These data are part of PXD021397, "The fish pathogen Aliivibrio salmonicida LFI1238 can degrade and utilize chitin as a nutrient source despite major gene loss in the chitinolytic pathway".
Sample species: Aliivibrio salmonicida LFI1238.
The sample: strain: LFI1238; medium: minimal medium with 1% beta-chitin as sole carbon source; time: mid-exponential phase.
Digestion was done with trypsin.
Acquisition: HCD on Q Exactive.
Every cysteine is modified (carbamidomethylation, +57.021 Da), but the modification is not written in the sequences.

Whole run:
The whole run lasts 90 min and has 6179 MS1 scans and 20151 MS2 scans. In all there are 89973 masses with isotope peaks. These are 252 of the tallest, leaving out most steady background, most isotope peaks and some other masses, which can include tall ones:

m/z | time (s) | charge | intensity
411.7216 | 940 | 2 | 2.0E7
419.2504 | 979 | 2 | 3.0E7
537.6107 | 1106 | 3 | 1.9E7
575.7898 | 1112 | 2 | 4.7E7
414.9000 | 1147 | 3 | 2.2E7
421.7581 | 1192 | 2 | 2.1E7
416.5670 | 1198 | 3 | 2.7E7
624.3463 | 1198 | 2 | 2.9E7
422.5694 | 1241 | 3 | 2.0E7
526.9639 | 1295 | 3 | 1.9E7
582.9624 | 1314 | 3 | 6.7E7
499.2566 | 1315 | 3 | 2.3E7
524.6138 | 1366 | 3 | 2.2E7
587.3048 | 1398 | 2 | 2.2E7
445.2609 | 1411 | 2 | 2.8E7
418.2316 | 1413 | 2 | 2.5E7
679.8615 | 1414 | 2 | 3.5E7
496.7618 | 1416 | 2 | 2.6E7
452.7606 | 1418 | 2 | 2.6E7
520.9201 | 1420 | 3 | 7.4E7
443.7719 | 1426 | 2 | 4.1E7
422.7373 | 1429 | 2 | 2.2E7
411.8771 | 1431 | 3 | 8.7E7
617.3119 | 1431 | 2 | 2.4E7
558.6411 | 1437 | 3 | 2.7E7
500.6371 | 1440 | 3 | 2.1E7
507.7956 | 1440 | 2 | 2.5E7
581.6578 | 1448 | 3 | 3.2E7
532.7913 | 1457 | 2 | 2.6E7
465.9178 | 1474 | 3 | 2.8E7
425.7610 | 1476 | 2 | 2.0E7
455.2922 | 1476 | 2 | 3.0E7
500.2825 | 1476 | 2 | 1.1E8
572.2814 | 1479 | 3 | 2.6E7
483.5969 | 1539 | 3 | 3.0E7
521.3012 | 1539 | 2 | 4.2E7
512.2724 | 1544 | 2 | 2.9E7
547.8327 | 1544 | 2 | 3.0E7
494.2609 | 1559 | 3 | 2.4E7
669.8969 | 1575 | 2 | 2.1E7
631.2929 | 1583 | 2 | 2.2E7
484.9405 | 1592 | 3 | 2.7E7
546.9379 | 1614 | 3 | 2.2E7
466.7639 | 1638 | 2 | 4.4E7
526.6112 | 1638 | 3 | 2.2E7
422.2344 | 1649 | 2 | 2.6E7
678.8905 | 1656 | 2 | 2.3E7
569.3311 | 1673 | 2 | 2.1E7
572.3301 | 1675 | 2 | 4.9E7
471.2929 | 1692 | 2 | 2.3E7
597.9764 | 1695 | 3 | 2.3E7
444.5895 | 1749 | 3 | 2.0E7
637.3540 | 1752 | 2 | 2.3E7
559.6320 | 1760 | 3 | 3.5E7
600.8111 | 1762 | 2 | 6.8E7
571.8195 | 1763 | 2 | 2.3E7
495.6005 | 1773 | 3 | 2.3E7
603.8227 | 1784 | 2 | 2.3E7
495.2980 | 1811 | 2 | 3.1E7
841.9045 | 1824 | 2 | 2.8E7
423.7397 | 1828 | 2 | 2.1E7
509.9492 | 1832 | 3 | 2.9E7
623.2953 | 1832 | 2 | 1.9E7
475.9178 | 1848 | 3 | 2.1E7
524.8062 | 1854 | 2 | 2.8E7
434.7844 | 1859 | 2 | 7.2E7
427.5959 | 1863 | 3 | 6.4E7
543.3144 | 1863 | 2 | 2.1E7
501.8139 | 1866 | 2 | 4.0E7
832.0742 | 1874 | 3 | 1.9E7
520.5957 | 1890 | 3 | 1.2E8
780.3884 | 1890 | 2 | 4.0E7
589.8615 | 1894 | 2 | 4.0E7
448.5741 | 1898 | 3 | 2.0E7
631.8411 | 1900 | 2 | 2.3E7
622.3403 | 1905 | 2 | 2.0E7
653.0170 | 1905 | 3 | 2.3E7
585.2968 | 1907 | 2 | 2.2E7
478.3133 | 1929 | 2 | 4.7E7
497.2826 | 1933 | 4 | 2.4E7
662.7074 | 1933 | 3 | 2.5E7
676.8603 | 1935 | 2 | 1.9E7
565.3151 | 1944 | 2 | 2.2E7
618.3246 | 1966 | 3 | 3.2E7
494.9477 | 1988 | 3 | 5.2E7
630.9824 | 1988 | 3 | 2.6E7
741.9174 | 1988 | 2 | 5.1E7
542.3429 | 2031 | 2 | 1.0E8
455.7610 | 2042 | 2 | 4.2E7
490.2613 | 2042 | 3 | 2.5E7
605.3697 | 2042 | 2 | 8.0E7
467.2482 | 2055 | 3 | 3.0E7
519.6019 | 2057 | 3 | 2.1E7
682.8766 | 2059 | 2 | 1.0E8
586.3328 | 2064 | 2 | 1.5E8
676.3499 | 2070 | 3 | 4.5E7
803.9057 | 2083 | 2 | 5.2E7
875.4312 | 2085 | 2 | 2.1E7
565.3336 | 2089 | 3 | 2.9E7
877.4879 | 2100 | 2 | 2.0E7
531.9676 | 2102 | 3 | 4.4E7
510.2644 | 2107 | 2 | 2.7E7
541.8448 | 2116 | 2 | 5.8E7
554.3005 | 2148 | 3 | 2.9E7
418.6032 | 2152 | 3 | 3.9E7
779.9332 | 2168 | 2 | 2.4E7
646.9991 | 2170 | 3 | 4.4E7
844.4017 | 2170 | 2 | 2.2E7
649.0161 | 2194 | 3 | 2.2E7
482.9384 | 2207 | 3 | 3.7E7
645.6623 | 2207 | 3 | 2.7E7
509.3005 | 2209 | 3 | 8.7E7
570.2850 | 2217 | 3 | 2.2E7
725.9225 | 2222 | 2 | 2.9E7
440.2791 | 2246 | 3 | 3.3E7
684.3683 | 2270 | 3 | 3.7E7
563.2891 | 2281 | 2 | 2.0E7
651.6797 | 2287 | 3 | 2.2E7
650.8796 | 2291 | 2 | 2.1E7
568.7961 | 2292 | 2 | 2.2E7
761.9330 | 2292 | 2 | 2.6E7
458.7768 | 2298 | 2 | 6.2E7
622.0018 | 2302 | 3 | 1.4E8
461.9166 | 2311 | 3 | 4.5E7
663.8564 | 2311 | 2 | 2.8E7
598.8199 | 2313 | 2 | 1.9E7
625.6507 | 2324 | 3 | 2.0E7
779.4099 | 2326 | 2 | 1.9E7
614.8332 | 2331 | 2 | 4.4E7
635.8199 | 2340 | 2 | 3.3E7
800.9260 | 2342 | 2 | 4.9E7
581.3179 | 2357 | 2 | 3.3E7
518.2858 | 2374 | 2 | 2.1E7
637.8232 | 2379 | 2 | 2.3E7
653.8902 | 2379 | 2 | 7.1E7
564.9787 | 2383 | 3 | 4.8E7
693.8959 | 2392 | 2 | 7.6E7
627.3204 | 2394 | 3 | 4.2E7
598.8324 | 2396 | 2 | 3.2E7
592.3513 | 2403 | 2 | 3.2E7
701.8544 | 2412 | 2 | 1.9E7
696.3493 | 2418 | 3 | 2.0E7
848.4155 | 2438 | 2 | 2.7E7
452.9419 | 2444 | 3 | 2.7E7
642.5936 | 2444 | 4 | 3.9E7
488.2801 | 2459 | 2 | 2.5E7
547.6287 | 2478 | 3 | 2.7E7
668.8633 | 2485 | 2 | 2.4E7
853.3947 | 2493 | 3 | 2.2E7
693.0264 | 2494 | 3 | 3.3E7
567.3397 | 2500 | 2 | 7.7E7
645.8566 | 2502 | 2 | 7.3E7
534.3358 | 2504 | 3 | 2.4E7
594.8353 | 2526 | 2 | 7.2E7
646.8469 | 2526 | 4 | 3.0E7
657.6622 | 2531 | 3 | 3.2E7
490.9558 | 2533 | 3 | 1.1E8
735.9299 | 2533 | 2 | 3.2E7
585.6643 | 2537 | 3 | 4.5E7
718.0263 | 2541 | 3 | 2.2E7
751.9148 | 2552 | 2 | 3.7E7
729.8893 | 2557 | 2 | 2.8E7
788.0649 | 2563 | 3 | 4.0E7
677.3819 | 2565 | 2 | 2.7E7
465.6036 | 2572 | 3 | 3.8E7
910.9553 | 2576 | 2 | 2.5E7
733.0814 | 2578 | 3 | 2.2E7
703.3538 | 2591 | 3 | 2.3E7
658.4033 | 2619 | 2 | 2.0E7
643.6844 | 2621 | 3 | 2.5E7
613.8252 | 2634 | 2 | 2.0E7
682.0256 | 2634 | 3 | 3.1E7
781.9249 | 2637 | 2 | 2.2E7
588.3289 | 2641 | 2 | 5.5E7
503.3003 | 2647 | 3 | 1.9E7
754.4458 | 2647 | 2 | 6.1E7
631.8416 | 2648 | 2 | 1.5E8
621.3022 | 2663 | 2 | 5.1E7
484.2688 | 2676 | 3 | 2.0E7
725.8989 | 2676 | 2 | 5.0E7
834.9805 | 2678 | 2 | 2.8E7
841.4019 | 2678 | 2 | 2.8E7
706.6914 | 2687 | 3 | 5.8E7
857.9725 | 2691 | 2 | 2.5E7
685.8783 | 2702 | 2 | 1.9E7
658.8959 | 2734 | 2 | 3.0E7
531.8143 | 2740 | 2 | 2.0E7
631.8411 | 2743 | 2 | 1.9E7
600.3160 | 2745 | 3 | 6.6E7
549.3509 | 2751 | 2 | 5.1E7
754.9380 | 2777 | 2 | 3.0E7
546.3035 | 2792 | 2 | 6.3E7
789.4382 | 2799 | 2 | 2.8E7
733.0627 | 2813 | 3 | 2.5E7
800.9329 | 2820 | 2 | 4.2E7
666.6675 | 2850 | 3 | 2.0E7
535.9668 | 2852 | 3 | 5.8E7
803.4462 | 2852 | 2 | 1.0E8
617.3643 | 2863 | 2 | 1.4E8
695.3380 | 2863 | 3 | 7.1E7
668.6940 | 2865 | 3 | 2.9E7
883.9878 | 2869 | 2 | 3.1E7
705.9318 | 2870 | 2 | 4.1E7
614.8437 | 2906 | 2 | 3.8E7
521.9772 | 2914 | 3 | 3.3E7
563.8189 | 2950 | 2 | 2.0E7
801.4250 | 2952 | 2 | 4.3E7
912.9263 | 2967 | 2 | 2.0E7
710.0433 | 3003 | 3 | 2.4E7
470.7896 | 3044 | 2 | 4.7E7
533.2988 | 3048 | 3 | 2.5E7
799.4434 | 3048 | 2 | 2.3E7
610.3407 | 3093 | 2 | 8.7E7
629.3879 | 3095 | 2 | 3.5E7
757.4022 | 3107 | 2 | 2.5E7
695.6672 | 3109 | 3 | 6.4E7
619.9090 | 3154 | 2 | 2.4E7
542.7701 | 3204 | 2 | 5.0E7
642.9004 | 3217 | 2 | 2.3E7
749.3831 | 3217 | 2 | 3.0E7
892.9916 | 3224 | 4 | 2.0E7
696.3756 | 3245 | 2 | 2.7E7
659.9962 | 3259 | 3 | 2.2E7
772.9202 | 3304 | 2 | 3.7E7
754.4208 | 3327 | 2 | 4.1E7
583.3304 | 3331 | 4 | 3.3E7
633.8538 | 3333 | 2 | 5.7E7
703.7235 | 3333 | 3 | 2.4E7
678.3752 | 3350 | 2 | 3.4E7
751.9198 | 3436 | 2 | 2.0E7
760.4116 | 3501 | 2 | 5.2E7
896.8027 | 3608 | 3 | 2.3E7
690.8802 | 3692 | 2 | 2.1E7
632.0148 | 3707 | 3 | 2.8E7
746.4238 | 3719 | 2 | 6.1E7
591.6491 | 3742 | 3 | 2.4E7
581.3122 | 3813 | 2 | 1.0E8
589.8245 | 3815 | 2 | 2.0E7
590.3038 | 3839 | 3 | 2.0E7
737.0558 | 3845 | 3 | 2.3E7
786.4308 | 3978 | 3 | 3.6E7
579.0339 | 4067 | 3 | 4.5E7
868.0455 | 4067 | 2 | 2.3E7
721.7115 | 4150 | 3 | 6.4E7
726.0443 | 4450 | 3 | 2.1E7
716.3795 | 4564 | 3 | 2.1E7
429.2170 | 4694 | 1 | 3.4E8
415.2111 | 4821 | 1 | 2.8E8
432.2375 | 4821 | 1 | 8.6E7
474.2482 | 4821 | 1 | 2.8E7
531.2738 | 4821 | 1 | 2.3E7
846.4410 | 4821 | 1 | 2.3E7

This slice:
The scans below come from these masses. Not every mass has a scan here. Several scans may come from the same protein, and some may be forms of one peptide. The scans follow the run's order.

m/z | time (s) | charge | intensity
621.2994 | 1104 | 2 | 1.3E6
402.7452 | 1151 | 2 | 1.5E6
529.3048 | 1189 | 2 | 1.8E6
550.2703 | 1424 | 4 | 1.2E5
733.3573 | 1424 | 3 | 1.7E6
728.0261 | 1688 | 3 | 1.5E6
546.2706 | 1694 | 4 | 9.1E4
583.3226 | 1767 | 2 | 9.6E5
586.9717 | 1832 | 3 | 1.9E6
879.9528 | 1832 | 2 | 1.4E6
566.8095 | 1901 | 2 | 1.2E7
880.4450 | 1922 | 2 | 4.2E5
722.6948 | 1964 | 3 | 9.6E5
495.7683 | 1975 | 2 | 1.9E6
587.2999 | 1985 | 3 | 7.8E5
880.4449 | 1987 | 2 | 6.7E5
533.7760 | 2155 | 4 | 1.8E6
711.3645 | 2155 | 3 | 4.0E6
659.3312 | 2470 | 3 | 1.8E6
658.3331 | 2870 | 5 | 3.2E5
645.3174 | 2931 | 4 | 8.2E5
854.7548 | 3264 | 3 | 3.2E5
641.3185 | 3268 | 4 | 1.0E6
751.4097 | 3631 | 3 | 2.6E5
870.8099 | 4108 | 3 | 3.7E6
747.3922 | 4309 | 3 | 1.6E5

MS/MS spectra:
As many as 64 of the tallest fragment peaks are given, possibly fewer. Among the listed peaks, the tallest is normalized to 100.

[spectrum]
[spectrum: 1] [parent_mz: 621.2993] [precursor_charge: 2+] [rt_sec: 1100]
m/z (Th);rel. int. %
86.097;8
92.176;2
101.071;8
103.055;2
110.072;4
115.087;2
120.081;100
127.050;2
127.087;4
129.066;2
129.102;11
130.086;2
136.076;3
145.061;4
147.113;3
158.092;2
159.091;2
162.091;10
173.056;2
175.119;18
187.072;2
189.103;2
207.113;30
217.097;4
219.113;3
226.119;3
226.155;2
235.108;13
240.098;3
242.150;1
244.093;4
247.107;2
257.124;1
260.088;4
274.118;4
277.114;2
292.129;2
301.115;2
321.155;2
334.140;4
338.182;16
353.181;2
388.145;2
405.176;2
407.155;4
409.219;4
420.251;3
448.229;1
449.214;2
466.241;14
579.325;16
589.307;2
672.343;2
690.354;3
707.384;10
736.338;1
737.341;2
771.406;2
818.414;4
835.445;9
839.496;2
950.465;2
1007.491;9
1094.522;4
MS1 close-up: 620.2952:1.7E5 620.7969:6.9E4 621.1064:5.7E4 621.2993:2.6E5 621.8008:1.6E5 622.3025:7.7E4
Suggested sequence: FSGDQQLQYR
Confidence: almost certain, 99%
Lower-ranked matches: none close
Peak annotations:
- 86.097: imm L/I
- 101.071: imm Q
- 120.081: imm F
- 127.050: int SG-H2O
- 136.076: imm Y
- 145.061: int SG
- 158.092: y(1)-NH3
- 173.056: int GD
- 175.119: y(1)
- 207.113: a(2)
- 217.097: b(2)-H2O
- 235.108: b(2)
- 242.150: int QL
- 244.093: int DQ
- 257.124: int QQ
- 260.088: int SGD
- 274.118: b(3)-H2O
- 292.129: b(3)
- 301.115: int GDQ
- 321.155: y(2)-NH3
- 338.182: y(2)
- 388.145: int SGDQ
- 407.155: b(4)
- 448.229: y(3)-H2O
- 449.214: y(3)-NH3
- 466.241: y(3)
- 579.325: y(4)
- 690.354: y(5)-NH3
- 707.384: y(5)
- 818.414: y(6)-NH3
- 835.445: y(6)
- 950.465: y(7)
- 1007.491: y(8)
- 1094.522: y(9)
Probably co-isolated: ADFAVM(+15.99)NSGGVR, 2+, precursor 620.29. Ions: b(2) 187.072, b(3) 334.140, b(4) 405.176, y(6) 589.307, y(7) 736.338

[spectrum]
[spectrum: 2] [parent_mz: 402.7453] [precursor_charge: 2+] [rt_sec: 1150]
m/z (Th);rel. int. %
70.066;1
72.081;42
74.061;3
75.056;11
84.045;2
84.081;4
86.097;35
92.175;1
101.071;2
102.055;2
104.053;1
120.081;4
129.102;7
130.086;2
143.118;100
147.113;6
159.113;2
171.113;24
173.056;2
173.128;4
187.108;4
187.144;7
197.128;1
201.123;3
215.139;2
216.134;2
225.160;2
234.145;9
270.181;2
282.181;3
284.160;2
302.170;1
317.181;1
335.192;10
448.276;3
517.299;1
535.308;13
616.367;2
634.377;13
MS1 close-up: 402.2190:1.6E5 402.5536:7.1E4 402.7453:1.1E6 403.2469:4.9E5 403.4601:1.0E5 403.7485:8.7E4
Suggested sequence: GIVSLTSK
Confidence: almost certain, 99%
Lower-ranked matches: none close
Peak annotations:
- 72.081: imm V
- 74.061: imm T
- 84.081: imm K-NH3
- 86.097: imm L/I
- 129.102: y(1)-H2O
- 130.086: y(1)-NH3
- 143.118: a(2)
- 147.113: y(1)
- 159.113: int VS-CO
- 171.113: b(2)
- 173.128: int SL-CO
- 187.108: int VS
- 187.144: int LT-CO
- 197.128: int LT-H2O
- 201.123: int SL
- 215.139: int LT
- 216.134: y(2)-H2O
- 234.145: y(2)
- 270.181: b(3)
- 284.160: int SLT-H2O
- 302.170: int SLT
- 317.181: y(3)-H2O
- 335.192: y(3)
- 448.276: y(4)
- 517.299: y(5)-H2O
- 535.308: y(5)
- 616.367: y(6)-H2O
- 634.377: y(6)

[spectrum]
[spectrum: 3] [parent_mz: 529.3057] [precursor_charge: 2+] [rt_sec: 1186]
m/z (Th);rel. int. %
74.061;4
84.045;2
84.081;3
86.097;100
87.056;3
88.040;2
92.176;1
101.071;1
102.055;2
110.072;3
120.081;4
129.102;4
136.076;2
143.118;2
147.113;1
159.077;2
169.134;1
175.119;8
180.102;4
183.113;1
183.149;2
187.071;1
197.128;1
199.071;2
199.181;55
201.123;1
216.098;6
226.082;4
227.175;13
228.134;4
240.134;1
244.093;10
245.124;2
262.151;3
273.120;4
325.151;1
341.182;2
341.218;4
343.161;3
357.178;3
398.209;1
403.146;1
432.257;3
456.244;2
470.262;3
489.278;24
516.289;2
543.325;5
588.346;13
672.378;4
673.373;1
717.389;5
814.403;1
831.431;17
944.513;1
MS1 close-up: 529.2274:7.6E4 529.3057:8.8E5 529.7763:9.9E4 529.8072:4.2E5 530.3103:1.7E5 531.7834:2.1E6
Suggested sequence: IINEVGGISR
Confidence: almost certain, 99%
Lower-ranked matches: none close
Peak annotations:
- 84.045: imm E-H2O
- 86.097: imm L/I
- 87.056: imm N
- 102.055: imm E
- 175.119: y(1)
- 183.113: int IS-H2O
- 199.181: a(2)
- 201.123: int IS
- 216.098: int NE-CO
- 226.082: int NE-H2O
- 227.175: b(2)
- 228.134: int IN
- 244.093: int NE
- 245.124: y(2)-NH3
- 262.151: y(2)
- 325.151: int NEV-H2O
- 341.218: b(3)
- 343.161: int NEV
- 357.178: int INE
- 432.257: y(4)
- 456.244: int INEV
- 470.262: b(4)
- 489.278: y(5)
- 588.346: y(6)
- 717.389: y(7)
- 814.403: y(8)-NH3
- 831.431: y(8)
- 944.513: y(9)

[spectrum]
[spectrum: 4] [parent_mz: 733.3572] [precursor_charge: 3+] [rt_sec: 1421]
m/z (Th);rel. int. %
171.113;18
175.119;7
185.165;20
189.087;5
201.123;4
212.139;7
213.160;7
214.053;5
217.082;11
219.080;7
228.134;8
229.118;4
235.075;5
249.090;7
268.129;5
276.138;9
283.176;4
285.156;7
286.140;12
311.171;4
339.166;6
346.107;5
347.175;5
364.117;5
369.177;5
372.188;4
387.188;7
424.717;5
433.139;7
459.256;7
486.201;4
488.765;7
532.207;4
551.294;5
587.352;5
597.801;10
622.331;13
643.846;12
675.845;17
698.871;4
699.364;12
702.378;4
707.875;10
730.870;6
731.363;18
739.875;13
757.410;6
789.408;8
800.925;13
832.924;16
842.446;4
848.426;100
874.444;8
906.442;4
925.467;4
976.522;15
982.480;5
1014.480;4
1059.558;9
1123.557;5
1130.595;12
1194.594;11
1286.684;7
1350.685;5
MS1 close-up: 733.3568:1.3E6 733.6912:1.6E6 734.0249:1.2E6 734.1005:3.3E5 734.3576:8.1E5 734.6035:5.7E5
Suggested sequence: GLDTM(+15.99)SVQGVAM(+15.99)KPEATQFR
Confidence: almost certain, 99%
Lower-ranked matches: none close
Peak annotations:
- 171.113: b(2)
- 175.119: y(1)
- 189.087: int DT-CO
- 201.123: int LD-CO
- 217.082: int DT
- 219.080: int AM(+15.99)
- 228.134: int VQ
- 229.118: int LD
- 235.075: int M(+15.99)S
- 249.090: int TM(+15.99)
- 268.129: b(3)-H2O
- 276.138: int M(+15.99)K
- 285.156: int VQG
- 286.140: b(3)
- 346.107: int DTM(+15.99)-H2O
- 347.175: int AM(+15.99)K
- 364.117: int DTM(+15.99)
- 369.177: b(4)-H2O
- 372.188: int SVQG
- 387.188: b(4)
- 424.717: y(7)++
- 488.765: y(8)++
- 551.294: y(4)
- 597.801: y(10)++
- 622.331: y(5)
- 643.846: y(12)-CH4SO++
- 675.845: y(12)++
- 707.875: y(13)-CH4SO++
- 730.870: y(13)-H2O++
- 731.363: y(13)-NH3++
- 739.875: y(13)++
- 757.410: y(14)-CH4SO++
- 789.408: y(14)++
- 800.925: y(15)-CH4SO++
- 832.924: y(15)++
- 848.426: y(7)
- 874.444: y(16)-CH4SO++
- 906.442: y(16)++
- 976.522: y(8)
- 982.480: y(18)-CH4SO++
- 1014.480: y(18)++
- 1059.558: y(9)-CH4SO
- 1123.557: y(9)
- 1130.595: y(10)-CH4SO
- 1194.594: y(10)
- 1286.684: y(12)-CH4SO
- 1350.685: y(12)

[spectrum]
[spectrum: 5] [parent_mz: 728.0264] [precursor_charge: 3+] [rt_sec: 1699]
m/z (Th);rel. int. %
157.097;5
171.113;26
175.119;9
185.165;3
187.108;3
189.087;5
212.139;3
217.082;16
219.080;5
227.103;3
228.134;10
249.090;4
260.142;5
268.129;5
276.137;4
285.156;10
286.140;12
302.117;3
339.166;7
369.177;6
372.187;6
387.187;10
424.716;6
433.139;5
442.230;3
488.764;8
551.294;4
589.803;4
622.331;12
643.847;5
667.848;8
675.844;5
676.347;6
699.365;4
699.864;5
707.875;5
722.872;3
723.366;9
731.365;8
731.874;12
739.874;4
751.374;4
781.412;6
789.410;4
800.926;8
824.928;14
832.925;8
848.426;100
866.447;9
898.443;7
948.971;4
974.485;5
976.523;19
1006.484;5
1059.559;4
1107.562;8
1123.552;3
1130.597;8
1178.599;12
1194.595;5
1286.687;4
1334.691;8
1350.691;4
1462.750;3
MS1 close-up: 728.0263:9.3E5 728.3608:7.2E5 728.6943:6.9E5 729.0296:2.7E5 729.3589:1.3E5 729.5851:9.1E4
Relative to scan 4, the neutral mass is about 15.99 Da lighter. The peaks in common include scan 4's b(4), y(1), y(4), y(5), y(7), y(7)++, y(8) and y(8)++. Moved by the same mass, divided by the ion's charge: that scan's y(9) to 1107.562, y(10) to 1178.599, y(10)++ to 589.803, y(12) to 1334.691, y(12)++ to 667.848.
Suggested sequence: GLDTM(+15.99)SVQGVAMKPEATQFR
Confidence: almost certain, 99%
Lower-ranked matches: none close
Peak annotations:
- 157.097: int GV
- 171.113: b(2)
- 175.119: y(1)
- 187.108: int SV
- 189.087: int DT-CO
- 217.082: int DT
- 227.103: int PE
- 228.134: int VQ
- 249.090: int TM(+15.99)
- 260.142: int MK
- 268.129: b(3)-H2O
- 285.156: int VQG
- 286.140: b(3)
- 369.177: b(4)-H2O
- 372.187: int SVQG
- 387.187: b(4)
- 424.716: y(7)++
- 488.764: y(8)++
- 551.294: y(4)
- 589.803: y(10)++
- 622.331: y(5)
- 667.848: y(12)++
- 722.872: y(13)-H2O++
- 723.366: y(13)-NH3++
- 731.874: y(13)++
- 751.374: y(6)
- 781.412: y(14)++
- 824.928: y(15)++
- 848.426: y(7)
- 866.447: y(16)-CH4SO++
- 898.443: y(16)++
- 948.971: y(17)++
- 974.485: y(18)-CH4SO++
- 976.523: y(8)
- 1006.484: y(18)++
- 1107.562: y(9)
- 1178.599: y(10)
- 1334.691: y(12)
- 1462.750: y(13)

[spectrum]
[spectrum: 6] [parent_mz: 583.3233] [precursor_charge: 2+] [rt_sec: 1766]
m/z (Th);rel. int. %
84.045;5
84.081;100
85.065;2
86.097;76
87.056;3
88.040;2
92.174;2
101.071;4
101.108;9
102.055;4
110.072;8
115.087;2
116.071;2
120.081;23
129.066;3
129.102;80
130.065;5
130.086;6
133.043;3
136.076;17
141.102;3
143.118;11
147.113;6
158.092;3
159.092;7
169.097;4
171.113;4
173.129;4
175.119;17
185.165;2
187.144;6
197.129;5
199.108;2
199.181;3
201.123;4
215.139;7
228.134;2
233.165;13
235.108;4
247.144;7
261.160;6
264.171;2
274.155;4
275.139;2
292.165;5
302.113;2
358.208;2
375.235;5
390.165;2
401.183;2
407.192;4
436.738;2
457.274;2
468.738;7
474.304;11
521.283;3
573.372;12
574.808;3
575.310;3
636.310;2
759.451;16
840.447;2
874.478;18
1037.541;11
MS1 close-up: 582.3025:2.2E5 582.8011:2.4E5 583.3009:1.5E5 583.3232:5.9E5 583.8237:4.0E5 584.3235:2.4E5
Suggested sequence: KYDWVVSLR
Confidence: almost certain, 99%
Lower-ranked matches: none close
Peak annotations:
- 84.081: imm K-NH3
- 86.097: imm L/I
- 88.040: imm D
- 101.108: a(1)
- 136.076: imm Y
- 158.092: y(1)-NH3
- 159.092: imm W
- 175.119: y(1)
- 264.171: a(2)
- 274.155: b(2)-H2O
- 275.139: b(2)-NH3
- 292.165: b(2)
- 358.208: y(3)-NH3
- 375.235: y(3)
- 390.165: b(3)-NH3
- 401.183: int DWV
- 407.192: b(3)
- 457.274: y(4)-NH3
- 474.304: y(4)
- 573.372: y(5)
- 574.808: precursor-NH3++
- 575.310: precursor-NH3++ isotope
- 759.451: y(6)
- 874.478: y(7)
- 1037.541: y(8)

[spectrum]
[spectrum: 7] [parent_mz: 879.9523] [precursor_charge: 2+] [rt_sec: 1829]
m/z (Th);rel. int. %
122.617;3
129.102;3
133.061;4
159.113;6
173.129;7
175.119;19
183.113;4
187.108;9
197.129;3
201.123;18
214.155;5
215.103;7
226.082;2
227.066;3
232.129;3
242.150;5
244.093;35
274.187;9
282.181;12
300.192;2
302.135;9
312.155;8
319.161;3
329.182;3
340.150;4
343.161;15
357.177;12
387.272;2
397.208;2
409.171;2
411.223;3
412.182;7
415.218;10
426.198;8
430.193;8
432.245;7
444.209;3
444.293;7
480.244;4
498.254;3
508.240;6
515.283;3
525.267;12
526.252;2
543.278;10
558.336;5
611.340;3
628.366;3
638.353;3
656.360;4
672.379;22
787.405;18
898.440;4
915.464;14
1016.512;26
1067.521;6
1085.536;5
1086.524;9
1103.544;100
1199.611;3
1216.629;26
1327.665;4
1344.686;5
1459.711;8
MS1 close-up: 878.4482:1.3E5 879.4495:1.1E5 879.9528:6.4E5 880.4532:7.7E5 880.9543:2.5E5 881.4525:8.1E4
Suggested sequence: LSVDQISTQDNNGLVR
Confidence: almost certain, 99%
Lower-ranked matches: none close
Peak annotations:
- 159.113: int SV-CO
- 173.129: a(2)
- 175.119: y(1)
- 183.113: b(2)-H2O
- 187.108: int SV
- 201.123: b(2)
- 214.155: int QI-CO
- 215.103: int VD
- 242.150: int QI
- 244.093: int DQ
- 274.187: y(2)
- 282.181: b(3)-H2O
- 300.192: b(3)
- 302.135: int SVD
- 329.182: int QIS
- 343.161: int VDQ
- 357.177: int DQI
- 387.272: y(3)
- 397.208: b(4)-H2O
- 415.218: b(4)
- 430.193: int SVDQ
- 444.209: int DQIS
- 444.293: y(4)
- 515.283: a(5)
- 525.267: b(5)-H2O
- 526.252: b(5)-NH3
- 543.278: b(5)
- 558.336: y(5)
- 628.366: a(6)
- 638.353: b(6)-H2O
- 656.360: b(6)
- 672.379: y(6)
- 787.405: y(7)
- 898.440: y(8)-NH3
- 915.464: y(8)
- 1016.512: y(9)
- 1085.536: y(10)-H2O
- 1086.524: y(10)-NH3
- 1103.544: y(10)
- 1199.611: y(11)-NH3
- 1216.629: y(11)
- 1327.665: y(12)-NH3
- 1344.686: y(12)
- 1459.711: y(13)

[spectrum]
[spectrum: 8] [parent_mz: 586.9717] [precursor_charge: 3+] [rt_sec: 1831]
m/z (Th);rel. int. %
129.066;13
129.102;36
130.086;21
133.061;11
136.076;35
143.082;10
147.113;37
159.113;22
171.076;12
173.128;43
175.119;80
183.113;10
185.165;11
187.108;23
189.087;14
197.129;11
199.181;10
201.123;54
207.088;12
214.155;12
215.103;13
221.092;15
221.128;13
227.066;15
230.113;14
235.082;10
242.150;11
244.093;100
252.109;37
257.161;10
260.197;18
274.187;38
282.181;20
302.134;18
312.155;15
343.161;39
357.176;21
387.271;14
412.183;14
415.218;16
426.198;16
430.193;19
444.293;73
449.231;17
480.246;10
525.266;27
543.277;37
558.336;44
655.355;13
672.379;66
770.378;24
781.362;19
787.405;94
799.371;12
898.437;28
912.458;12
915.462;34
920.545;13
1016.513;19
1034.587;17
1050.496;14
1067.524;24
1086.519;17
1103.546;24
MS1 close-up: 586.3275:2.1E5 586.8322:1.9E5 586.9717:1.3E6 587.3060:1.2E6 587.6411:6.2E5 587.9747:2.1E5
The same neutral mass as scan 7, in a different charge state and at about the same time. The peaks in common include scan 7's y(3), y(4), y(5), y(6), y(7), y(8), y(9) and y(10).
Suggested sequence: LSVDQISTQDNNGLVR
Confidence: almost certain, 99%
Lower-ranked matches: none close
Peak annotations:
- 159.113: int SV-CO
- 171.076: int ST-H2O
- 173.128: a(2)
- 175.119: y(1)
- 183.113: b(2)-H2O
- 187.108: int SV
- 189.087: int ST
- 201.123: b(2)
- 214.155: int QI-CO
- 215.103: int VD
- 230.113: int TQ
- 242.150: int QI
- 244.093: int DQ
- 257.161: y(2)-NH3
- 274.187: y(2)
- 282.181: b(3)-H2O
- 302.134: int SVD
- 343.161: int VDQ
- 357.176: int DQI
- 387.271: y(3)
- 415.218: b(4)
- 430.193: int SVDQ
- 444.293: y(4)
- 449.231: y(8)-H2O++
- 525.266: b(5)-H2O
- 543.277: b(5)
- 558.336: y(5)
- 655.355: y(6)-NH3
- 672.379: y(6)
- 770.378: y(7)-NH3
- 787.405: y(7)
- 898.437: y(8)-NH3
- 915.462: y(8)
- 1016.513: y(9)
- 1086.519: y(10)-NH3
- 1103.546: y(10)
Probably co-isolated: HNFADLTLIK, 2+, precursor 586.33. Ions: y(1) 147.113, b(2) 252.109, y(2) 260.197, b(7) 799.371, b(8) 912.458, y(8) 920.545, y(9) 1034.587

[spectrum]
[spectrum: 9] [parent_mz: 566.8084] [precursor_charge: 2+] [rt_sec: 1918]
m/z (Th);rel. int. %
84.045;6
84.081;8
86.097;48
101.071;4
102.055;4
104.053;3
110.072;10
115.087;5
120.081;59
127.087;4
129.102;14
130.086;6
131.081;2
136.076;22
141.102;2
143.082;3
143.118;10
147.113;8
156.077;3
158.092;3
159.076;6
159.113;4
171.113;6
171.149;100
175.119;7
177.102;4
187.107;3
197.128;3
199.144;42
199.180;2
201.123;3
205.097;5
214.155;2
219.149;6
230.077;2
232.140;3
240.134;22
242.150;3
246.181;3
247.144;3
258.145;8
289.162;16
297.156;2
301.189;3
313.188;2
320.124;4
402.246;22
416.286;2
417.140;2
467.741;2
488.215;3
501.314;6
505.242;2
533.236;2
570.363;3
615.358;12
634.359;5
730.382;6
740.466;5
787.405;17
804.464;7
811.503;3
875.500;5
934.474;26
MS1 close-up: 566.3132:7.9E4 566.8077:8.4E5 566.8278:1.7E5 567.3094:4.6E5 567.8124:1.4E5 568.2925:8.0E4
Suggested sequence: VVFGDNVLGGR
Confidence: almost certain, 99%
Lower-ranked matches: none close
Peak annotations:
- 86.097: imm L/I
- 120.081: imm F
- 143.118: int LG-CO
- 158.092: y(1)-NH3
- 171.113: int LG
- 171.149: a(2)
- 175.119: y(1)
- 177.102: int FG-CO
- 199.144: b(2)
- 205.097: int FG
- 219.149: int VF-CO
- 230.077: int DN
- 232.140: y(2)
- 247.144: int VF
- 289.162: y(3)
- 320.124: int FGD
- 402.246: y(4)
- 467.741: y(9)++
- 501.314: y(5)
- 615.358: y(6)
- 730.382: y(7)
- 787.405: y(8)
- 934.474: y(9)

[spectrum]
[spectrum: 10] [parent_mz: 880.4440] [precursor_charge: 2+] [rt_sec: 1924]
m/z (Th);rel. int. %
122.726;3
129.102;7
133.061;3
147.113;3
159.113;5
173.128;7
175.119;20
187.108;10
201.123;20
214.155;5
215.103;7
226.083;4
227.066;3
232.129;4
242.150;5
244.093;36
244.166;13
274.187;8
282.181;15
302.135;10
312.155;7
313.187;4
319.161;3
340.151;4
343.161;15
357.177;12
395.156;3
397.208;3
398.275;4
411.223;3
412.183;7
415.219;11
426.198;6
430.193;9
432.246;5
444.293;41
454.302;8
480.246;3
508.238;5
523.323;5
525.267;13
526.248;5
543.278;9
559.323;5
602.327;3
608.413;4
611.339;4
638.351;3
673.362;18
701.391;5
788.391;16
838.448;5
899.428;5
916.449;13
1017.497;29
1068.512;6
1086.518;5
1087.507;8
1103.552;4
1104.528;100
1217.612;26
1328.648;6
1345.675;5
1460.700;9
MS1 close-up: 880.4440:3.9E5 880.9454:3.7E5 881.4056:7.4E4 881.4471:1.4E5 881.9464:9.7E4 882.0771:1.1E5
Against scan 8, this peptide measures about 0.98 Da heavier. Recurring here: that scan's b(2), b(4), b(5), y(1), y(2) and y(4). Shifted by that mass: that scan's y(5) to 559.323, y(6) to 673.362, y(7) to 788.391, y(8) to 916.449, y(9) to 1017.497.
Suggested sequence: LSVDQISTQDNN(+0.98)GLVR
Confidence: almost certain, 99%
Lower-ranked matches: none close
Peak annotations:
- 159.113: int SV-CO
- 173.128: a(2)
- 175.119: y(1)
- 187.108: int SV
- 201.123: b(2)
- 214.155: int QI-CO
- 215.103: int VD
- 242.150: int QI
- 244.093: int DQ
- 274.187: y(2)
- 282.181: b(3)-H2O
- 302.135: int SVD
- 343.161: int VDQ
- 357.177: int DQI
- 397.208: b(4)-H2O
- 415.219: b(4)
- 430.193: int SVDQ
- 444.293: y(4)
- 525.267: b(5)-H2O
- 526.248: b(5)-NH3
- 543.278: b(5)
- 559.323: y(5)
- 638.351: b(6)-H2O
- 673.362: y(6)
- 788.391: y(7)
- 899.428: y(8)-NH3
- 916.449: y(8)
- 1017.497: y(9)
- 1086.518: y(10)-H2O
- 1104.528: y(10)
- 1217.612: y(11)
- 1328.648: y(12)-NH3
- 1345.675: y(12)
- 1460.700: y(13)

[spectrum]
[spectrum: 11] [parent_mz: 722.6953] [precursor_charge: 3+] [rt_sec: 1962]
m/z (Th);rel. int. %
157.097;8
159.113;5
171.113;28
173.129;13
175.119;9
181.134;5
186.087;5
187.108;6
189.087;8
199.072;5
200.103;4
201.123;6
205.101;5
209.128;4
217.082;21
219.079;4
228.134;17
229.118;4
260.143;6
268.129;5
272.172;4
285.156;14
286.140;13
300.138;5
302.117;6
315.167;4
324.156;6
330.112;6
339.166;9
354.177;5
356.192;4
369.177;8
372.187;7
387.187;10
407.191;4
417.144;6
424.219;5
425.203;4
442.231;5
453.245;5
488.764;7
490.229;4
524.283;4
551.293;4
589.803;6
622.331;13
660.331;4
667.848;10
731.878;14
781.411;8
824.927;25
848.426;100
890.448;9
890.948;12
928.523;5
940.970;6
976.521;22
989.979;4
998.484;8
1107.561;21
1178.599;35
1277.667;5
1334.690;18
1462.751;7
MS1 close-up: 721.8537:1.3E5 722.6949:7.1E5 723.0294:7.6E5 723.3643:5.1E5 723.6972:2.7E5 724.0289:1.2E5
Relative to scan 5, the neutral mass is about 15.99 Da lighter. Shared peaks include scan 5's y(10), y(10)++, y(12), y(12)++, y(13), y(13)++, y(14)++ and y(15)++. Moved by the same mass, divided by the ion's charge: that scan's y(16)++ to 890.448, y(17)++ to 940.970, y(18)++ to 998.484.
Suggested sequence: GLDTMSVQGVAMKPEATQFR
Confidence: almost certain, 99%
Lower-ranked matches: none close
Peak annotations:
- 157.097: int GV
- 159.113: int SV-CO
- 171.113: b(2)
- 175.119: y(1)
- 186.087: int QG
- 187.108: int SV
- 189.087: int DT-CO
- 199.072: int DT-H2O
- 201.123: int LD-CO
- 217.082: int DT
- 219.079: int MS
- 228.134: int VQ
- 229.118: int LD
- 260.143: int MK
- 268.129: b(3)-H2O
- 285.156: int VQG
- 286.140: b(3)
- 315.167: int SVQ
- 356.192: int QGVA
- 369.177: b(4)-H2O
- 372.187: int SVQG
- 387.187: b(4)
- 488.764: y(8)++
- 551.293: y(4)
- 589.803: y(10)++
- 622.331: y(5)
- 667.848: y(12)++
- 731.878: y(13)++
- 781.411: y(14)++
- 824.927: y(15)++
- 848.426: y(7)
- 890.448: y(16)++
- 890.948: y(16)++ isotope
- 940.970: y(17)++
- 976.521: y(8)
- 989.979: y(18)-NH3++
- 998.484: y(18)++
- 1107.561: y(9)
- 1178.599: y(10)
- 1277.667: y(11)
- 1334.690: y(12)
- 1462.751: y(13)

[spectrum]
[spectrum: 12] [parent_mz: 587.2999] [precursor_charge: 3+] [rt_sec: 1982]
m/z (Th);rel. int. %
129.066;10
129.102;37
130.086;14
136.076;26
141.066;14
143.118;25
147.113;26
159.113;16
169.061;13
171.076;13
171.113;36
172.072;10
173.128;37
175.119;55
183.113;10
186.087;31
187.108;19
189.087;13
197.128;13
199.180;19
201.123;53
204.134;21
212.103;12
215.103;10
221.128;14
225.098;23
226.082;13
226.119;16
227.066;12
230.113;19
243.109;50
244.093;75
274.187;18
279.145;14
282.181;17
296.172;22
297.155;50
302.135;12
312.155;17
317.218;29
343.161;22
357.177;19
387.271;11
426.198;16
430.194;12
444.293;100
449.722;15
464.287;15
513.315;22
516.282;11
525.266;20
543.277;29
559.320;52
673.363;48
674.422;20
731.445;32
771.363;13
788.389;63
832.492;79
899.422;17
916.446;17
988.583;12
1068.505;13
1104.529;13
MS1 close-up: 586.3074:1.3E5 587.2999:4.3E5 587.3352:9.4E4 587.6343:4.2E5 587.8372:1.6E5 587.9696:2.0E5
The same neutral mass as scan 10, at another charge. The peaks in common include that scan's y(1), y(2), y(4), y(5), y(6), y(7), y(8) and y(10).
Suggested sequence: LSVDQISTQDNN(+0.98)GLVR
Confidence: almost certain, 99%
Lower-ranked matches: none close
Peak annotations:
- 173.128: a(2)
- 175.119: y(1)
- 183.113: b(2)-H2O
- 201.123: b(2)
- 274.187: y(2)
- 282.181: b(3)-H2O
- 302.135: int SVD
- 343.161: int VDQ
- 357.177: int DQI
- 387.271: y(3)
- 430.194: int SVDQ
- 444.293: y(4)
- 449.722: y(8)-H2O++
- 525.266: b(5)-H2O
- 543.277: b(5)
- 559.320: y(5)
- 673.363: y(6)
- 771.363: y(7)-NH3
- 788.389: y(7)
- 899.422: y(8)-NH3
- 916.446: y(8)
- 1104.529: y(10)

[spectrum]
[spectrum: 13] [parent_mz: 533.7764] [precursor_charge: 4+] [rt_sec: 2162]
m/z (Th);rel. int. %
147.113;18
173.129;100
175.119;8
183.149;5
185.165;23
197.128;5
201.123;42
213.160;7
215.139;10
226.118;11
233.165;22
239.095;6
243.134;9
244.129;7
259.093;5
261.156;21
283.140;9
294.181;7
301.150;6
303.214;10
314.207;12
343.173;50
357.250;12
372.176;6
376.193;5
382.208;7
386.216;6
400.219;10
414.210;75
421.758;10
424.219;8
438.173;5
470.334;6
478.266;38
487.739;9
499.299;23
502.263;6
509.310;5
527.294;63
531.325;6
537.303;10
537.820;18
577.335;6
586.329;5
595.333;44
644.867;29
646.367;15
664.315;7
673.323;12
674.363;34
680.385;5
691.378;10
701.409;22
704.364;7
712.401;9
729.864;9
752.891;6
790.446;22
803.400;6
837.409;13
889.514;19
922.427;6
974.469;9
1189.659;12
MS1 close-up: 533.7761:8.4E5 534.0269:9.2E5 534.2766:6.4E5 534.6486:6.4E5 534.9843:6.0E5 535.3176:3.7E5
Suggested sequence: RADAIFIEELHNADLYNK
Confidence: almost certain, 99%
Lower-ranked matches: none close
Peak annotations:
- 147.113: y(1)
- 244.129: y(2)-NH3
- 261.156: y(2)
- 343.173: b(3)
- 372.176: int IEE
- 386.216: a(4)
- 414.210: b(4)
- 424.219: y(3)
- 438.173: int HNAD
- 487.739: y(8)++
- 499.299: a(5)
- 527.294: b(5)
- 537.303: y(4)
- 646.367: a(6)
- 664.315: y(11)-H2O++
- 673.323: y(11)++
- 674.363: b(6)
- 729.864: y(12)++
- 803.400: y(13)++
- 837.409: y(7)
- 974.469: y(8)

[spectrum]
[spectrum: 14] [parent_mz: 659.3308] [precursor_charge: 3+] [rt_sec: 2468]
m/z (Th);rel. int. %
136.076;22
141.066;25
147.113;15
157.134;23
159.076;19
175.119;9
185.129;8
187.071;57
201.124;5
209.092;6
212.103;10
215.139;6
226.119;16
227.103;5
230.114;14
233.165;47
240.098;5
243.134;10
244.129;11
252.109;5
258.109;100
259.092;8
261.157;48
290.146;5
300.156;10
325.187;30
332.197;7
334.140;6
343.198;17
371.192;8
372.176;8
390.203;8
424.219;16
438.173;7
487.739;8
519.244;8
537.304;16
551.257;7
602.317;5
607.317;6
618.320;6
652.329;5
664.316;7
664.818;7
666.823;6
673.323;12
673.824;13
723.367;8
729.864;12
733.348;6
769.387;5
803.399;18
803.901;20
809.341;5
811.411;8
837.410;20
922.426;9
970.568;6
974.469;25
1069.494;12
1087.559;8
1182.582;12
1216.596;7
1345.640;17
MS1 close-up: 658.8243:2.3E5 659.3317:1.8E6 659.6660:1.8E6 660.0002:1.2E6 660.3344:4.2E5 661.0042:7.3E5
Relative to scan 13, this peptide measures about 156.11 Da lighter. The peaks in common include scan 13's y(3), y(4), y(7), y(8), y(8)++, y(11)++, y(12)++ and y(13)++. Moved by the same mass: that scan's b(3) to 187.071 (b(2) here), b(4) to 258.109 (b(3) here), b(5) to 371.192 (b(4) here).
Suggested sequence: ADAIFIEELHNADLYNK
Confidence: almost certain, 99%
Lower-ranked matches: none close
Peak annotations:
- 136.076: imm Y
- 147.113: y(1)
- 157.134: int AI-CO
- 159.076: a(2)
- 185.129: int AI
- 187.071: b(2)
- 215.139: int IE-CO
- 230.114: a(3)
- 240.098: b(3)-H2O
- 243.134: int IE
- 244.129: y(2)-NH3
- 252.109: int HN
- 258.109: b(3)
- 259.092: int EE
- 261.157: y(2)
- 300.156: int DAI
- 332.197: int AIF
- 343.198: a(4)
- 371.192: b(4)
- 372.176: int IEE
- 390.203: int FIE
- 424.219: y(3)
- 438.173: int HNAD
- 487.739: y(8)++
- 519.244: int FIEE
- 537.304: y(4)
- 652.329: y(5)
- 664.316: y(11)-H2O++
- 664.818: y(11)-H2O++ isotope
- 673.323: y(11)++
- 673.824: y(11)++ isotope
- 723.367: y(6)
- 729.864: y(12)++
- 803.399: y(13)++
- 803.901: y(13)++ isotope
- 837.410: y(7)
- 974.469: y(8)
- 1087.559: y(9)
- 1216.596: y(10)
- 1345.640: y(11)

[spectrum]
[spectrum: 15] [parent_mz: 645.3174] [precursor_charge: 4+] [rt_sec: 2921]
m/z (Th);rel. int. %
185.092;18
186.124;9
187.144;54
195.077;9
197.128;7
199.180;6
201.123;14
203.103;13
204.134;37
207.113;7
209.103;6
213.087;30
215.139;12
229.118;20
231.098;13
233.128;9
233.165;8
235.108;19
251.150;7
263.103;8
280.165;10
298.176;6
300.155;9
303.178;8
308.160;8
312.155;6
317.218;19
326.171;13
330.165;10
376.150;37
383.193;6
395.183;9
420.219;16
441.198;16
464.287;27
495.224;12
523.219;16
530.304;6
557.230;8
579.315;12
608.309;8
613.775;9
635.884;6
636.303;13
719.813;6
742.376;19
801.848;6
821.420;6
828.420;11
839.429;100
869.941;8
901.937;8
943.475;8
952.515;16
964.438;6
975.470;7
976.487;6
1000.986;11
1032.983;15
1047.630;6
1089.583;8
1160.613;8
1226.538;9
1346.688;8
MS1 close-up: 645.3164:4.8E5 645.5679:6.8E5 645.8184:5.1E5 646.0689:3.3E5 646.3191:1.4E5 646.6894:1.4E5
Suggested sequence: AVETIDFM(+15.99)TAHWAHLPYDFLGK
Confidence: almost certain, 99%
Lower-ranked matches: none close
Peak annotations:
- 186.124: y(2)-H2O
- 204.134: y(2)
- 300.155: b(3)
- 312.155: int VET-H2O
- 317.218: y(3)
- 330.165: int VET
- 376.150: int PYD
- 383.193: b(4)-H2O
- 395.183: int AHW
- 420.219: y(7)++
- 464.287: y(4)
- 523.219: int IDFM(+15.99)
- 579.315: y(5)
- 636.303: int PYDFL
- 742.376: y(6)
- 821.420: y(7)-H2O
- 828.420: y(14)++
- 839.429: y(7)
- 869.941: y(15)-CH4SO++
- 901.937: y(15)++
- 943.475: y(16)-CH4SO++
- 952.515: y(8)
- 975.470: y(16)++
- 1000.986: y(17)-CH4SO++
- 1032.983: y(17)++
- 1160.613: y(10)
- 1346.688: y(11)

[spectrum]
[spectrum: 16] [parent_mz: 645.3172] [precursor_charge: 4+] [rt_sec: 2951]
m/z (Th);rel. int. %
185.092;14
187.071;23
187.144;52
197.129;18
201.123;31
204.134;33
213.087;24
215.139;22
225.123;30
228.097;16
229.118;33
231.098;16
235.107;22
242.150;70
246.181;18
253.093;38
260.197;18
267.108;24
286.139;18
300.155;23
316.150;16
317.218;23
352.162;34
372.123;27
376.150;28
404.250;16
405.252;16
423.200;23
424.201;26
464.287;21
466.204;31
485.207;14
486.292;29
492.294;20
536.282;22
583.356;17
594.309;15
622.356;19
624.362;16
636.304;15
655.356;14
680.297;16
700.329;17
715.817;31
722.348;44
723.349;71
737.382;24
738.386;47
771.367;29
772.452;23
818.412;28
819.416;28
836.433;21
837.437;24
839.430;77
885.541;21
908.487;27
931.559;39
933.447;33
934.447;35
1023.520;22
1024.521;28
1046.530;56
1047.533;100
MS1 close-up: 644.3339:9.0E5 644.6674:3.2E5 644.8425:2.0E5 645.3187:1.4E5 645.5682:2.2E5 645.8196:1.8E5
Same precursor as scan 15. The peaks in common include that scan's b(3), y(2), y(3), y(4) and y(7).
Suggested sequence: AVETIDFM(+15.99)TAHWAHLPYDFLGK
Confidence: about even, 60%
Lower-ranked matches: another sequence or form - about even, 40%
Peak annotations:
- 204.134: y(2)
- 300.155: b(3)
- 317.218: y(3)
- 464.287: y(4)
- 536.282: y(9)-H2O++
- 819.416: y(14)-H2O++
- 839.430: y(7)

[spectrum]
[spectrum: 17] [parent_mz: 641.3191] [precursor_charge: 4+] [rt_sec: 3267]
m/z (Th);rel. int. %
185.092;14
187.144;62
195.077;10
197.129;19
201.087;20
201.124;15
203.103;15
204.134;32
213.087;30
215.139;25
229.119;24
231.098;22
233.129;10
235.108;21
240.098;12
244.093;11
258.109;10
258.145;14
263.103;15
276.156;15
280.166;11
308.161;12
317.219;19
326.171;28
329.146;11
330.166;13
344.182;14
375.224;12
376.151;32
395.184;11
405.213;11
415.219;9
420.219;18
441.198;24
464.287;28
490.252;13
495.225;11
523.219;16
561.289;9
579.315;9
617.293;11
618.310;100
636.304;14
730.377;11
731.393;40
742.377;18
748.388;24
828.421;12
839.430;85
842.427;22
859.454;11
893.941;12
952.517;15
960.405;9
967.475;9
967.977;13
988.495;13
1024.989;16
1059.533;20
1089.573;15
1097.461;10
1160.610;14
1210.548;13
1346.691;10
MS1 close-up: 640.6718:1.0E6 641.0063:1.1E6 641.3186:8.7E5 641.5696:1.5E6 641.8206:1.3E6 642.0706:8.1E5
Compared with scan 15, the neutral mass is about 15.99 Da lighter. Shared peaks include scan 15's y(5), y(6), y(7), y(7)++, y(8), y(10), y(11) and y(14)++. Shifted by that mass, divided by the ion's charge: scan 15's y(15)++ to 893.941, y(16)++ to 967.475, y(17)++ to 1024.989.
Suggested sequence: AVETIDFMTAHWAHLPYDFLGK
Confidence: almost certain, 99%
Lower-ranked matches: none close
Peak annotations:
- 204.134: y(2)
- 317.219: y(3)
- 330.166: int VET
- 376.151: int PYD
- 395.184: int AHW
- 420.219: y(7)++
- 464.287: y(4)
- 523.219: int PYDF
- 579.315: y(5)
- 636.304: int PYDFL
- 742.377: y(6)
- 828.421: y(14)++
- 839.430: y(7)
- 893.941: y(15)++
- 952.517: y(8)
- 967.475: y(16)++
- 967.977: y(16)++ isotope
- 1024.989: y(17)++
- 1089.573: y(9)
- 1160.610: y(10)
- 1346.691: y(11)
Probably co-isolated: ITELAGYIAEQIGADVEK, 3+, precursor 640.67. Ions: b(2) 215.139, y(2) 276.156, b(3) 344.182, y(3) 375.224, y(4) 490.252, y(5) 561.289, y(6) 618.310, y(7) 731.393, b(7) 748.388, y(8) 859.454, y(9) 988.495, y(10) 1059.533

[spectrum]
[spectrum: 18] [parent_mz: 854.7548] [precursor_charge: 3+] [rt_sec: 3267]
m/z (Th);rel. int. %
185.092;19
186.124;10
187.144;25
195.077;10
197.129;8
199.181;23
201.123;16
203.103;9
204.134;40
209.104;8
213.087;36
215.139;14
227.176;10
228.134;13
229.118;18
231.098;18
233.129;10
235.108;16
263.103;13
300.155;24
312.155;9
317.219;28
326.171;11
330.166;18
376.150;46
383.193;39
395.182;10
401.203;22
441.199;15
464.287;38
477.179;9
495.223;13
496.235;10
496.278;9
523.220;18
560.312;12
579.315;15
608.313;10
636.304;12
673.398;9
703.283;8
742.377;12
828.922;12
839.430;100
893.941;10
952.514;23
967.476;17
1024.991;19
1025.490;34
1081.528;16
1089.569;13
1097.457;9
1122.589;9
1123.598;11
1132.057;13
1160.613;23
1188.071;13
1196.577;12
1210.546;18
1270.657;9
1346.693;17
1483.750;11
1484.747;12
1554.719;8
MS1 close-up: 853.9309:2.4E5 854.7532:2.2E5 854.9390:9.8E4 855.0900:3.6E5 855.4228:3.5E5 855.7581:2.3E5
The same neutral mass as scan 17, at another charge and at about the same time. The peaks in common include that scan's y(7), y(8), y(9), y(10), y(11), y(15)++, y(16)++ and y(17)++.
Suggested sequence: AVETIDFMTAHWAHLPYDFLGK
Confidence: almost certain, 99%
Lower-ranked matches: none close
Peak annotations:
- 186.124: y(2)-H2O
- 187.144: int TI-CO
- 197.129: int TI-H2O
- 201.123: int VE-CO
- 203.103: int ET-CO
- 204.134: y(2)
- 209.104: int AH
- 213.087: int ET-H2O
- 215.139: int TI
- 229.118: int VE
- 231.098: int ET
- 235.108: int DF-CO
- 263.103: int DF
- 300.155: b(3)
- 312.155: int VET-H2O
- 317.219: y(3)
- 330.166: int VET
- 376.150: int PYD
- 383.193: b(4)-H2O
- 395.182: int AHW
- 401.203: b(4)
- 464.287: y(4)
- 496.278: b(5)-H2O
- 523.220: int PYDF
- 579.315: y(5)
- 636.304: int PYDFL
- 742.377: y(6)
- 839.430: y(7)
- 893.941: y(15)++
- 952.514: y(8)
- 967.476: y(16)++
- 1024.991: y(17)++
- 1025.490: y(17)++ isotope
- 1081.528: y(18)++
- 1089.569: y(9)
- 1132.057: y(19)++
- 1160.613: y(10)
- 1188.071: y(20)-NH3++
- 1196.577: y(20)++
- 1346.693: y(11)
- 1483.750: y(12)
- 1484.747: y(12) isotope

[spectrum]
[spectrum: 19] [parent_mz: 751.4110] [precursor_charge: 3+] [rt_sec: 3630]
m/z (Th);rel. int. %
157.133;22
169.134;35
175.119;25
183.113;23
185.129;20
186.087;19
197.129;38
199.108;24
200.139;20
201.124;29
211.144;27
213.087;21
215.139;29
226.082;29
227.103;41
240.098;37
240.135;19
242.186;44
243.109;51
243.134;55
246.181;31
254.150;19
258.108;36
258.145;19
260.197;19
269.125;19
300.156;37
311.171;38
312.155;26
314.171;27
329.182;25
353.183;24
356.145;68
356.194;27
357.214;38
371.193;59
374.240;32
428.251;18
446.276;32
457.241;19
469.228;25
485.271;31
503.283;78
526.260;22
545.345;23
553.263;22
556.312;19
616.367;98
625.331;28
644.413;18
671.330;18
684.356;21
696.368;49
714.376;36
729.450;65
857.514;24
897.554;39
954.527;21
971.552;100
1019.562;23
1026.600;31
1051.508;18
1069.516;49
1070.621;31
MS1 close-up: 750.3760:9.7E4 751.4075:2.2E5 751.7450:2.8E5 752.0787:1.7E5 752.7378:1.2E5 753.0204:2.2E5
Suggested sequence: VGVTAGASAPEELVNQIIEQVK
Confidence: highly likely, 95%
Lower-ranked matches: none close
Peak annotations:
- 240.135: int GVT-H2O
- 246.181: y(2)
- 258.145: int GVT
- 329.182: int GVTA
- 353.183: int IEQ-H2O
- 356.145: int PEE
- 356.194: int NQI
- 357.214: b(4)
- 371.193: int IEQ
- 374.240: y(3)
- 428.251: b(5)
- 469.228: int PEEL
- 485.271: b(6)
- 503.283: y(4)
- 556.312: b(7)
- 616.367: y(5)
- 625.331: b(8)-H2O
- 696.368: b(9)-H2O
- 714.376: b(9)
- 729.450: y(6)
- 857.514: y(7)
- 954.527: y(8)-NH3
- 971.552: y(8)
- 1051.508: b(12)-H2O
- 1069.516: b(12)
- 1070.621: y(9)

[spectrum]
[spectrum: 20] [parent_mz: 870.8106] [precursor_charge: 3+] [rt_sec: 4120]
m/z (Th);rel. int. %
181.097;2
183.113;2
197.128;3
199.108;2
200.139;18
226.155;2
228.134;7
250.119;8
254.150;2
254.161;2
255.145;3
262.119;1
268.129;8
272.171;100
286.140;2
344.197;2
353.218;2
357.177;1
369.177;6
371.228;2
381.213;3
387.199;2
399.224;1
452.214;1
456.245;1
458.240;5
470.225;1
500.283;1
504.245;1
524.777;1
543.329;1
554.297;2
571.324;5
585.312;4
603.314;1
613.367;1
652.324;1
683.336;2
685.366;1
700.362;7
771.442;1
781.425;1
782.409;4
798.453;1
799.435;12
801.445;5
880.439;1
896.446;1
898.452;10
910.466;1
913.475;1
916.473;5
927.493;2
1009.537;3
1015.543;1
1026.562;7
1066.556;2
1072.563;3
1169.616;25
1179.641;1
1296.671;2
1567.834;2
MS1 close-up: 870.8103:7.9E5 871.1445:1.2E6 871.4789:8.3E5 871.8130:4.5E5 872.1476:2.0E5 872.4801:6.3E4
Suggested sequence: unknown

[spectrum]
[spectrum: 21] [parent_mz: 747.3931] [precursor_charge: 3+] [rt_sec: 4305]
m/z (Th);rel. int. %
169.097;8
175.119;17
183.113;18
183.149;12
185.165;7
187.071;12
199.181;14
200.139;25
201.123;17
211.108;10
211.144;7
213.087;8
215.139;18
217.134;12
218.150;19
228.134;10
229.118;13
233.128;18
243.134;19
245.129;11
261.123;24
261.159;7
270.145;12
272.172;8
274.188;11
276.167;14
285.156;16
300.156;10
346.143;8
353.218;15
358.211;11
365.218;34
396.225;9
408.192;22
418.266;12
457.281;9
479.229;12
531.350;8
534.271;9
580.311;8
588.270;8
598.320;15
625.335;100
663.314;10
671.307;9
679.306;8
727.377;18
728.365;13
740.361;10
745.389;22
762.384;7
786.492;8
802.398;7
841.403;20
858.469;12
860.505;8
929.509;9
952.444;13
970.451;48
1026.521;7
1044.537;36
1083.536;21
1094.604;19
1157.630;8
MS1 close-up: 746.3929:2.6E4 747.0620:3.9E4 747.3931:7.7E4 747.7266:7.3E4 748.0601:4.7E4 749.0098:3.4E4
Suggested sequence: unknown
Part of the spectrum fits: PTM(+15.99)IETLYGEVEESILSIAK, 3+, precursor 747.06. Ions: y(2) 218.150, b(3) 346.143, y(4) 418.266, y(5) 531.350, b(5) 588.270, b(7) 802.398, y(8) 860.505

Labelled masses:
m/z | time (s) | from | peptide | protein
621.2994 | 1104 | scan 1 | FSGDQQLQYR | Lipoprotein (B6EK32)
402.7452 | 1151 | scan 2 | GIVSLTSK | Lipoprotein (B6EK32)
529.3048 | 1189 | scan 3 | IINEVGGISR | guaA
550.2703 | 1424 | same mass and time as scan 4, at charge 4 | GLDTM(+15.99)SVQGVAM(+15.99)KPEATQFR | Lipoprotein (B6EK32)
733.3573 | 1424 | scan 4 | GLDTM(+15.99)SVQGVAM(+15.99)KPEATQFR | Lipoprotein (B6EK32)
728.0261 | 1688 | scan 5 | GLDTM(+15.99)SVQGVAMKPEATQFR | Lipoprotein (B6EK32)
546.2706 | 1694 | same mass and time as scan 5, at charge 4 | GLDTM(+15.99)SVQGVAMKPEATQFR | Lipoprotein (B6EK32)
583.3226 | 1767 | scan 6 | KYDWVVSLR | guaA
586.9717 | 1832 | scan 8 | LSVDQISTQDNNGLVR | Lipoprotein (B6EK32)
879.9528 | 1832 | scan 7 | LSVDQISTQDNNGLVR | Lipoprotein (B6EK32)
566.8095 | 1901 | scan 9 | VVFGDNVLGGR | Lipoprotein (B6EK32)
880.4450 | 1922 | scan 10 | LSVDQISTQDNN(+0.98)GLVR | Lipoprotein (B6EK32)
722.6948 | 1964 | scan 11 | GLDTMSVQGVAMKPEATQFR | Lipoprotein (B6EK32)
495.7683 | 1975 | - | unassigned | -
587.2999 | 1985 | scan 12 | LSVDQISTQDNN(+0.98)GLVR | Lipoprotein (B6EK32)
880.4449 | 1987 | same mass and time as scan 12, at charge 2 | LSVDQISTQDNN(+0.98)GLVR | Lipoprotein (B6EK32)
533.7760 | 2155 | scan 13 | RADAIFIEELHNADLYNK | guaA
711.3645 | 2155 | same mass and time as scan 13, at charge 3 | RADAIFIEELHNADLYNK | guaA
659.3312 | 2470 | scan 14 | ADAIFIEELHNADLYNK | guaA
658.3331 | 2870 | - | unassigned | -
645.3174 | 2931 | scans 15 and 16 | AVETIDFM(+15.99)TAHWAHLPYDFLGK | guaA
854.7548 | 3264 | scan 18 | AVETIDFMTAHWAHLPYDFLGK | guaA
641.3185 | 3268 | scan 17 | AVETIDFMTAHWAHLPYDFLGK | guaA
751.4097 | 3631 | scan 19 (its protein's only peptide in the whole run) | VGVTAGASAPEELVNQIIEQVK | ispH (rests on one peptide)
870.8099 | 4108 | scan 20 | unassigned | -
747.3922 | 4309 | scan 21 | unassigned | -

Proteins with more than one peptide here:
- Scans 1, 2, 4, 5, 7, 8, 9, 10, 11 and 12: 5 peptides of Lipoprotein (VSAL_I1297, B6EK32). These scans cover residues 34-78 and 103-122 of its 129 residues.
- Scans 3, 6, 13, 14, 15, 17 and 18: 5 peptides of GMP synthase [glutamine-hydrolyzing] (guaA, B6EGZ6). These scans cover residues 418-435, 457-487 and 492-501 of its 517 residues. Scan 16 may belong here too.